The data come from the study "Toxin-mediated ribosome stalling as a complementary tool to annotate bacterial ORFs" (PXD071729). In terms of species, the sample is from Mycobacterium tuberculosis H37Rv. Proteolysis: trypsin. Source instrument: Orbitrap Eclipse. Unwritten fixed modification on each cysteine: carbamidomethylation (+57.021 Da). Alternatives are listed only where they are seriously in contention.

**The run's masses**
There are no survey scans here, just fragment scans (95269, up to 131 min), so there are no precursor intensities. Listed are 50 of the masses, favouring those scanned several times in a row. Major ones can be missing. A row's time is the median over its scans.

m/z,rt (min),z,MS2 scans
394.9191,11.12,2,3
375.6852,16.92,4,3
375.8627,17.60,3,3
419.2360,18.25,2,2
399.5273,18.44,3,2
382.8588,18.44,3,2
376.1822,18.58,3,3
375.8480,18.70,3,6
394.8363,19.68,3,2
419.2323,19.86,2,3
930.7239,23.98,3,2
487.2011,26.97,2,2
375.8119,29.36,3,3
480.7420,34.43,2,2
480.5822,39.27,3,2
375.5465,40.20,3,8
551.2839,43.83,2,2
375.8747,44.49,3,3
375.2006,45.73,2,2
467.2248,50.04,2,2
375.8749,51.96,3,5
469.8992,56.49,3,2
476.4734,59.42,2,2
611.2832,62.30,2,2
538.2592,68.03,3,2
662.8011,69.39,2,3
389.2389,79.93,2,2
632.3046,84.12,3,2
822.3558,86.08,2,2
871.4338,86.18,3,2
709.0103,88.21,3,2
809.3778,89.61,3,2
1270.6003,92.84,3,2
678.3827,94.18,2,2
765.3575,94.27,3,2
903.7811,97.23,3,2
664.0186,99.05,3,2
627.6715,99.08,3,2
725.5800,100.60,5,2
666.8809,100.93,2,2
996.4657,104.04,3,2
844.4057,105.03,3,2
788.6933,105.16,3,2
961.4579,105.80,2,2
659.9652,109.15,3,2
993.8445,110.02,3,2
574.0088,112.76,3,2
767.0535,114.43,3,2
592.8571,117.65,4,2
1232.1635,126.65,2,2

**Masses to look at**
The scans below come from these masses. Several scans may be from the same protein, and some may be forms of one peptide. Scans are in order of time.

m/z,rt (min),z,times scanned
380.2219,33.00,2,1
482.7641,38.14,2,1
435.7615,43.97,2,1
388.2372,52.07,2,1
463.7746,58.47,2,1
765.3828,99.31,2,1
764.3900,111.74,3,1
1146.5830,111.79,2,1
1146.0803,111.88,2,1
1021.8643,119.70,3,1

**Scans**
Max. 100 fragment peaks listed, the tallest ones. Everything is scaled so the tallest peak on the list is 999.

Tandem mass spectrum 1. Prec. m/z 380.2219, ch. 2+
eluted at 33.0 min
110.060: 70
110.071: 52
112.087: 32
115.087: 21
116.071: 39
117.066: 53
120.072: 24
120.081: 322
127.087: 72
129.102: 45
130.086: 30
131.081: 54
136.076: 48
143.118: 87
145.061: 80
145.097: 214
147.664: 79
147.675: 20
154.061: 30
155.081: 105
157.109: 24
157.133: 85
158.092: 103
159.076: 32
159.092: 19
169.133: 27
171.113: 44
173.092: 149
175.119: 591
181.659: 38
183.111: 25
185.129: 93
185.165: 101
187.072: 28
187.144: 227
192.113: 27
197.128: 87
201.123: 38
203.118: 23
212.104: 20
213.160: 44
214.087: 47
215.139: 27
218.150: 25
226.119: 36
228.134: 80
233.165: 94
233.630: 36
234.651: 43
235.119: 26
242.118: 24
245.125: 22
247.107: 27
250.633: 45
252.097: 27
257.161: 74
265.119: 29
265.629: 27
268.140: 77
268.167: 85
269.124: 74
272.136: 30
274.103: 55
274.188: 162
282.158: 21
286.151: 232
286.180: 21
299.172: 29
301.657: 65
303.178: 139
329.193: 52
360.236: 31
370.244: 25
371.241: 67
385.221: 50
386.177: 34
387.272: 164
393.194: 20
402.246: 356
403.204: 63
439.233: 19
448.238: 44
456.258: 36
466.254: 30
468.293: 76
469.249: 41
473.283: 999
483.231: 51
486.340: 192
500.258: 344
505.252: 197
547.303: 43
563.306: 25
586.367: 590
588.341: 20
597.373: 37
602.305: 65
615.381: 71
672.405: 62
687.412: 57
Explained peaks: [(175.119, "y1+"), (486.340, "y4+"), (387.272, "y3+"), (274.188, "y2+"), (158.092, "y1-NH3+"), (145.061, "b2+"), (257.161, "y2-NH3+"), (615.381, "y5+"), (672.405, "y6+"), (274.103, "b3+"), (117.066, "a2+"), (597.373, "y5-H2O+"), (112.087, "imm R-NH3"), (370.244, "y3-NH3+"), (157.109, "y1-H2O+")]
Proposed peptide: SGEVIVR
Reliability: 0.99
Protein: Lipid II isoglutaminyl synthase (glutamine-hydrolyzing) subunit MurT (murT, I6Y4C7)

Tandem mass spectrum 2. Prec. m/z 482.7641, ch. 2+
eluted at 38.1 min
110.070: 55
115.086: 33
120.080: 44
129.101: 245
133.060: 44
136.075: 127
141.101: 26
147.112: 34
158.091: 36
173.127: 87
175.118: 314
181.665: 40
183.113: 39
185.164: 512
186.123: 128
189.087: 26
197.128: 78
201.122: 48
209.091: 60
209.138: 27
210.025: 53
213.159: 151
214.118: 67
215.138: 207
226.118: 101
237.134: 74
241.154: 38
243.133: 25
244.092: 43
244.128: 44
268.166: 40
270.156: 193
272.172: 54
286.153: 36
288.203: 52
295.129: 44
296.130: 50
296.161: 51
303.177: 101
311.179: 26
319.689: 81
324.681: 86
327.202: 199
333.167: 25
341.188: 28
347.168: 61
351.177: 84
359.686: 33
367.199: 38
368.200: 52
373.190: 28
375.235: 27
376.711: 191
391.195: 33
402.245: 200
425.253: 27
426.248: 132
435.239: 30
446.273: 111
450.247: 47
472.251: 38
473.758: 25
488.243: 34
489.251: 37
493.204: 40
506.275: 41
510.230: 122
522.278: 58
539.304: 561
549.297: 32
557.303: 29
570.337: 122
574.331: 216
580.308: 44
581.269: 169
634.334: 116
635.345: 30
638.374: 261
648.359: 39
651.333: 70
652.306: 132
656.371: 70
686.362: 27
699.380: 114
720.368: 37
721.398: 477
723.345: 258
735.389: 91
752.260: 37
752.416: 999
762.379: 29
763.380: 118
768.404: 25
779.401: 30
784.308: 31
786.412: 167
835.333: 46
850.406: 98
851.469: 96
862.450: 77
Explained peaks: [(721.398, "y6+"), (175.118, "y1+"), (574.331, "y5+"), (446.273, "y4+"), (226.118, "b2-H2O+"), (288.203, "y2+"), (120.080, "imm F"), (244.128, "b2+"), (158.091, "y1-NH3+"), (391.195, "b3+"), (557.303, "y5-NH3+"), (373.190, "b3-H2O+"), (425.253, "y7++"), (375.235, "y3+"), (473.758, "prec-H2O++")]
Proposed peptide: DKFQASIR
Reliability: 0.99
Protein: Probable long-chain-fatty-acid--AMP ligase FadD30 (fadD30, P9WQ57)
Probable second peptide in the scan: LVNVHVQR, charge 2, m/z 482.79; its peaks: b2+ 213.159, y2+ 303.177, b3+ 327.202, y3+ 402.245, y4+ 539.304, y5+ 638.374, y6+ 752.416

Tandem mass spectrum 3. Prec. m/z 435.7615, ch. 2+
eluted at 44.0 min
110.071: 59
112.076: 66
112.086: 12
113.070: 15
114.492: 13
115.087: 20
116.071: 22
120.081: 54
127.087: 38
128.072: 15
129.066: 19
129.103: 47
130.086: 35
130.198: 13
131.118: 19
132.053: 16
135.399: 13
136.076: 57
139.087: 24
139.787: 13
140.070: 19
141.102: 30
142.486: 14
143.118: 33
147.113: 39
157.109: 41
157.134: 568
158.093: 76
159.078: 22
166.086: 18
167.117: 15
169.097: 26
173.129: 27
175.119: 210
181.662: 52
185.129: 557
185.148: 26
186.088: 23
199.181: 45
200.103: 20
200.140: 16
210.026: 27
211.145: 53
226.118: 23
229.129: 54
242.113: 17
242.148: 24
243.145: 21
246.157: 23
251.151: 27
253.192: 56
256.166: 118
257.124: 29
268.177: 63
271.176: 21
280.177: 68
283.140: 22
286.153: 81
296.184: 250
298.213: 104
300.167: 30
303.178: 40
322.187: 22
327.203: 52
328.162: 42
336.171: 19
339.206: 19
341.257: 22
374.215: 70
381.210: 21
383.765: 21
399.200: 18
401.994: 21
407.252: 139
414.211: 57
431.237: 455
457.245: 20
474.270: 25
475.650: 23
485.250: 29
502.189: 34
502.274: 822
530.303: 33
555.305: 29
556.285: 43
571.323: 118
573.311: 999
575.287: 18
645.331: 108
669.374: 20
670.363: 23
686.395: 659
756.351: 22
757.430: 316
Explained peaks: [(573.311, "y7+"), (502.274, "y6+"), (686.395, "y8+"), (157.134, "a2+"), (185.129, "b2+"), (431.237, "y5+"), (757.430, "y9+"), (175.119, "y1+"), (256.166, "int(ALA)"), (298.213, "b3+"), (286.153, "y3-NH3+"), (158.093, "y1-NH3+"), (374.215, "y4+"), (414.211, "y5-NH3+"), (229.129, "y2-NH3+"), (327.203, "int(ALAA)"), (556.285, "y7-NH3+"), (157.109, "y1-H2O+"), (303.178, "y3+"), (257.124, "int(AGAG)"), (485.250, "y6-NH3+"), (186.088, "int(GAG)"), (246.157, "y2+"), (200.103, "int(AAG)"), (669.374, "y8-NH3+"), (129.066, "int(AG)"), (167.117, "b2-H2O+"), (112.086, "imm R-NH3")]
Proposed peptide: LALAAGAGAR
Reliability: 0.99
Protein: Lipid II isoglutaminyl synthase (glutamine-hydrolyzing) subunit MurT (murT, I6Y4C7)

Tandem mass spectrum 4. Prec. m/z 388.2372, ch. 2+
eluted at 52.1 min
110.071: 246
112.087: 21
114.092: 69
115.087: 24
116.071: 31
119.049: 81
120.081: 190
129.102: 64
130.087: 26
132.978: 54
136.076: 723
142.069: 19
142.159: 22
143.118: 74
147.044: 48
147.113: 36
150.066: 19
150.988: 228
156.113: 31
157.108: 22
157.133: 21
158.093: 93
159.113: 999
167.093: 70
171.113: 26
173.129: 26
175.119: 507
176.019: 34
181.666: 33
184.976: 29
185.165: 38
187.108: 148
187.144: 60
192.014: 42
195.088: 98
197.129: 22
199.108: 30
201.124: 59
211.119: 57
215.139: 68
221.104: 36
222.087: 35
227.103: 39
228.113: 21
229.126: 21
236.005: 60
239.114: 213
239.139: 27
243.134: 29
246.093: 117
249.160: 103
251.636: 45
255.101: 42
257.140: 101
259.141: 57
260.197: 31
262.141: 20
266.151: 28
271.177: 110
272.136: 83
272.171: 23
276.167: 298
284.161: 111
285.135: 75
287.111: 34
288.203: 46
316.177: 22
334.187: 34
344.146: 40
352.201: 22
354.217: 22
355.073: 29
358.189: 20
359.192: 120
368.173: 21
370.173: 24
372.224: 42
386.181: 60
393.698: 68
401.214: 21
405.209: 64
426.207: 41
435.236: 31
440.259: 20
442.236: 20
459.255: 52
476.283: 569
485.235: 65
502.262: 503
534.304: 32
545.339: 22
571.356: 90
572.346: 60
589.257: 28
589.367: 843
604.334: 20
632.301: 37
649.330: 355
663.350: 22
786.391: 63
Explained peaks: [(159.113, "a2+"), (589.367, "y5+"), (476.283, "y4+"), (175.119, "y1+"), (187.108, "b2+"), (271.177, "y2-NH3+"), (158.093, "y1-NH3+"), (571.356, "y5-H2O+"), (572.346, "y5-NH3+"), (459.255, "y4-NH3+"), (288.203, "y2+"), (372.224, "y3-NH3+"), (157.108, "y1-H2O+"), (112.087, "imm R-NH3")]
Proposed peptide: SVISTLR
Reliability: 0.80
Protein: Probable long-chain-fatty-acid--AMP ligase FadD30 (fadD30, P9WQ57), if the peptide is right
Probable second peptide in the scan: YITHFPETR, charge 3, m/z 388.53; its peaks: y2+ 276.167, y3+ 405.209, y4+ 502.262, y5+ 649.330, y6+ 786.391

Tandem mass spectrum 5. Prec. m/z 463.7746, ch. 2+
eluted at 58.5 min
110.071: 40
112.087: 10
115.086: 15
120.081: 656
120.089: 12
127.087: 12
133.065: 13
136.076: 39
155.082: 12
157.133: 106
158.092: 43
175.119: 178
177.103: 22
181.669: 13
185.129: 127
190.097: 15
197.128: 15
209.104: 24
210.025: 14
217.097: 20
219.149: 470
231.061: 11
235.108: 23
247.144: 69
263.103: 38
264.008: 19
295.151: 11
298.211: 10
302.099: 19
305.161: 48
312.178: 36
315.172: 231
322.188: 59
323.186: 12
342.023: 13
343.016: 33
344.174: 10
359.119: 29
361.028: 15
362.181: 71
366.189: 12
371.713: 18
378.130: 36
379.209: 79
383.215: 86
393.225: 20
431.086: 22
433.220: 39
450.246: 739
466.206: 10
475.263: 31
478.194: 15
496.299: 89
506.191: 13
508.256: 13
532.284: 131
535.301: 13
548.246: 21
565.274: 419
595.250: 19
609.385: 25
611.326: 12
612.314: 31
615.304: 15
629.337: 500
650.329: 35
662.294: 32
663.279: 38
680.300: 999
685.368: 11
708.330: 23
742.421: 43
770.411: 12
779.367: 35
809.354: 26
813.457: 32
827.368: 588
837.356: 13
Explained peaks: [(629.337, "y6+"), (315.172, "y6++"), (175.119, "y1+"), (532.284, "y5+"), (185.129, "b2+"), (157.133, "a2+"), (742.421, "y7+"), (158.092, "y1-NH3+"), (813.457, "y8+"), (612.314, "y6-NH3+"), (475.263, "y4+"), (371.713, "y7++"), (611.326, "y6-H2O+"), (298.211, "b3+"), (112.087, "imm R-NH3")]
Proposed peptide: LALPGSVNR
Reliability: 0.99
Protein: Lipid II isoglutaminyl synthase (glutamine-hydrolyzing) subunit MurT (murT, I6Y4C7)
Probable second peptide in the scan: ALHAAADELLAHR, charge 3, m/z 463.25; its peaks: y2+ 312.178, b3+ 322.188, y3+ 383.215, b4+ 393.225, y4+ 496.299, b6+ 535.301, y5+ 609.385, b7+ 650.329, b8+ 779.367

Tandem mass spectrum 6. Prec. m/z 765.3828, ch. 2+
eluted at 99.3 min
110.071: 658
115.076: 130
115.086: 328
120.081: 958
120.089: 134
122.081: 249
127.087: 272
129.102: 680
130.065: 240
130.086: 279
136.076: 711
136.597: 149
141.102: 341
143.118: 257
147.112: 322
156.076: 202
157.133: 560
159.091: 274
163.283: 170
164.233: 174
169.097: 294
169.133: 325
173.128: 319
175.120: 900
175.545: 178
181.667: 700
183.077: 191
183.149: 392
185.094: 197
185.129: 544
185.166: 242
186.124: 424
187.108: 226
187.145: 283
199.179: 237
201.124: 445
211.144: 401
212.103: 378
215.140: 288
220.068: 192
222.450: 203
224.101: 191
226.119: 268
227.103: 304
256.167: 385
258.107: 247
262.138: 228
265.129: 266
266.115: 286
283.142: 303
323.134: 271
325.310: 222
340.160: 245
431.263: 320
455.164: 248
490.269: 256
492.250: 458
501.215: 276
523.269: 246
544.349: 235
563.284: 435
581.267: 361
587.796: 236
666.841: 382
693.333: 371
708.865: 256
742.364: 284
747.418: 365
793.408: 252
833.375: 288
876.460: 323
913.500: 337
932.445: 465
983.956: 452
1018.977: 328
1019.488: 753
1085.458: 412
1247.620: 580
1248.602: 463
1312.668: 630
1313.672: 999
Explained peaks: [(129.102, "y1-H2O+"), (1247.620, "y11+"), (492.250, "y4+"), (563.284, "y5+"), (212.103, "b2+"), (747.418, "y7+"), (876.460, "y8+"), (147.112, "y1+"), (283.142, "b3+"), (266.115, "b3-NH3+"), (130.086, "y1-NH3+"), (159.091, "imm W"), (323.134, "b4-NH3+"), (265.129, "b3-H2O+"), (340.160, "b4+"), (262.138, "y2+")]
Proposed peptide: NPAGWQEALAMVDK
Reliability: 0.90
Protein: Lipid II isoglutaminyl synthase (glutamine-hydrolyzing) subunit MurT (murT, I6Y4C7)

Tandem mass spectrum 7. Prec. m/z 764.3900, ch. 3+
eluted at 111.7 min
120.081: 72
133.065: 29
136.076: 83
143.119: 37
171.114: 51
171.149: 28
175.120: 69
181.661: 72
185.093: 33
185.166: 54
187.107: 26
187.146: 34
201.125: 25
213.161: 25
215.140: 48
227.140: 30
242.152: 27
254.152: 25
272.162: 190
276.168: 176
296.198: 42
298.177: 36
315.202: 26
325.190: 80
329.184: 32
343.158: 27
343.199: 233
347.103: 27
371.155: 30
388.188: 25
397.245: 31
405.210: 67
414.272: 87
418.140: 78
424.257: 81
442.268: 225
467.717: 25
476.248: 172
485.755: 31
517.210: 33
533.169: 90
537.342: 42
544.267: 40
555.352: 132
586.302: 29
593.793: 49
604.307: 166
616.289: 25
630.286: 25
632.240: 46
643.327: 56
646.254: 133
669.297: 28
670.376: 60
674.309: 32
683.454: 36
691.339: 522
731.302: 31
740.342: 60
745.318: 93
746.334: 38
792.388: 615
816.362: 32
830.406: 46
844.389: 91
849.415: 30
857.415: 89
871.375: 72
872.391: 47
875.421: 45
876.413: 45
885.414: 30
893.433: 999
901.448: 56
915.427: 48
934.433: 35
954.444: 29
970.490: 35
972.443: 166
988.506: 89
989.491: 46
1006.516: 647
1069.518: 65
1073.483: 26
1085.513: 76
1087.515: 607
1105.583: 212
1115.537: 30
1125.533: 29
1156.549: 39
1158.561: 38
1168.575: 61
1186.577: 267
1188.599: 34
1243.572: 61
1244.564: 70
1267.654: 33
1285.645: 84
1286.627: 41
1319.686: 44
Explained peaks: [(893.433, "y8+"), (1006.516, "y9+"), (792.388, "y7+"), (1087.515, "b11+"), (691.339, "y6+"), (1186.577, "b12+"), (343.199, "b4+"), (442.268, "b5+"), (1105.583, "y10+"), (272.162, "b3+"), (276.168, "y2+"), (476.248, "y4+"), (604.307, "y5+"), (555.352, "b6+"), (988.506, "y9-H2O+"), (414.272, "a5+"), (1285.645, "b13+"), (424.257, "b5-H2O+"), (325.190, "b4-H2O+"), (418.140, "int(DCAA)"), (175.120, "y1+"), (405.210, "y3+"), (1168.575, "b12-H2O+"), (670.376, "b7+"), (901.448, "b9+"), (185.166, "int(VL-CO)"), (171.114, "int(GL)"), (215.140, "int(LT)"), (830.406, "b8+"), (989.491, "y9-NH3+"), (875.421, "y8-H2O+"), (876.413, "y8-NH3+"), (1319.686, "y12+"), (537.342, "b6-H2O+"), (143.119, "int(GL-CO)"), (187.146, "int(LT-CO)"), (1267.654, "b13-H2O+"), (674.309, "y6-NH3+"), (586.302, "y5-H2O+"), (347.103, "int(DCA)"), (242.152, "int(GLA)"), (315.202, "a4+"), (254.152, "b3-H2O+"), (213.161, "int(VL)"), (388.188, "y3-NH3+")]
Proposed peptide: TGLAVLDCAADVVLTTSQAETR
Reliability: 0.99
Protein: Probable long-chain-fatty-acid--AMP ligase FadD30 (fadD30, P9WQ57)

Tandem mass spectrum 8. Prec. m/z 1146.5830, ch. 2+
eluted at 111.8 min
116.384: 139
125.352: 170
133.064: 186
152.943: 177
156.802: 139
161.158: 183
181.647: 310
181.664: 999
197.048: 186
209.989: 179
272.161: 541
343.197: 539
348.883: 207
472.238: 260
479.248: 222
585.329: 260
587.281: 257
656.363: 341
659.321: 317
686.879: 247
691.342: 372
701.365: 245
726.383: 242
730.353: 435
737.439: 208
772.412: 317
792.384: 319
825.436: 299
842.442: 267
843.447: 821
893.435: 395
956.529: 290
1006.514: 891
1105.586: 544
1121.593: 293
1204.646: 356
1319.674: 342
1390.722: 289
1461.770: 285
Explained peaks: [(1006.514, "y9+"), (1105.586, "y10+"), (272.161, "b3+"), (343.197, "b4+"), (893.435, "y8+"), (691.342, "y6+"), (1204.646, "y11+"), (1319.674, "y12+"), (792.384, "y7+"), (1390.722, "y13+"), (1461.770, "y14+"), (587.281, "y5-NH3+")]
Proposed peptide: TGLAVLDCAADVVLTTSQAETR as its M+1 isotope
Reliability: 0.99
Protein: Probable long-chain-fatty-acid--AMP ligase FadD30 (fadD30, P9WQ57)

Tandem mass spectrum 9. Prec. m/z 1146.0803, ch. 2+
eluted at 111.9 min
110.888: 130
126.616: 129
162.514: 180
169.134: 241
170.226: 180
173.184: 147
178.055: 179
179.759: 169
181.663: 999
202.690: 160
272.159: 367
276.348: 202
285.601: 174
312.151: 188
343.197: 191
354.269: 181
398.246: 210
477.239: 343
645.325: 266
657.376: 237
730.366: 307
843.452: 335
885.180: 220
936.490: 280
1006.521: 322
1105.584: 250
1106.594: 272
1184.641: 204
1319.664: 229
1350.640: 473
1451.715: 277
Same neutral mass as scan 7, at another charge and at about the same time. Shared peaks include scan 7's b3+, b4+, y9+, y10+ and y12+.
Explained peaks: [(272.159, "b3+"), (1006.521, "y9+"), (1106.594, "y10+ M+1"), (1105.584, "y10+"), (1319.664, "y12+"), (343.197, "b4+")]
Proposed peptide: TGLAVLDCAADVVLTTSQAETR
Reliability: 0.60
Protein: Probable long-chain-fatty-acid--AMP ligase FadD30 (fadD30, P9WQ57), if the peptide is right

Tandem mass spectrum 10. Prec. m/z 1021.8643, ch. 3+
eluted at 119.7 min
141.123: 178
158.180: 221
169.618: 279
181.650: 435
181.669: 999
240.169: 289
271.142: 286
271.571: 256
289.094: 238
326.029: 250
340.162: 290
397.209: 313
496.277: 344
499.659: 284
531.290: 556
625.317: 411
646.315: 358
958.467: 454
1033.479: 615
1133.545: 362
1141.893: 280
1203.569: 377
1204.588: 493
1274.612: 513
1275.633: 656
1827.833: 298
Explained peaks: [(1033.479, "y9+"), (531.290, "y5+"), (1274.612, "y12+"), (1203.569, "y11+"), (646.315, "y6+"), (271.142, "int(AAQ)")]
Proposed peptide: GNAAQAVAAAVALGADPAVAVAAVCQVDEVAGR as its M+1 isotope
Reliability: 0.60
Protein: Lipid II isoglutaminyl synthase (glutamine-hydrolyzing) subunit MurT (murT, I6Y4C7), if the peptide is right

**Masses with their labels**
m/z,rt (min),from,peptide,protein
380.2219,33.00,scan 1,SGEVIVR,murT
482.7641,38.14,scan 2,DKFQASIR,fadD30
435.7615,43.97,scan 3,LALAAGAGAR,murT
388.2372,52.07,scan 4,SVISTLR (uncertain),"fadD30, if the peptide is right"
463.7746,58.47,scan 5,LALPGSVNR,murT
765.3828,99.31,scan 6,NPAGWQEALAMVDK,murT
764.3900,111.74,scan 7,TGLAVLDCAADVVLTTSQAETR,fadD30
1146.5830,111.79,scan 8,TGLAVLDCAADVVLTTSQAETR as its M+1 isotope,fadD30
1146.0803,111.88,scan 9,TGLAVLDCAADVVLTTSQAETR (uncertain),"fadD30, if the peptide is right"
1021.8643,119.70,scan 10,GNAAQAVAAAVALGADPAVAVAAVCQVDEVAGR as its M+1 isotope (uncertain),"murT, if the peptide is right"

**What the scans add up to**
- Scans 1, 3, 5 and 6: 4 peptides of Lipid II isoglutaminyl synthase (glutamine-hydrolyzing) subunit MurT (murT, I6Y4C7). These scans cover residues 8-17, 199-205, 247-255 and 306-319 of its 413 residues. Scan 10 may belong here too.
- Scans 2, 7 and 8: 2 peptides of Probable long-chain-fatty-acid--AMP ligase FadD30 (fadD30, P9WQ57). These scans cover residues 104-125 and 427-434 of its 585 residues. Scans 4 and 9 may belong here too.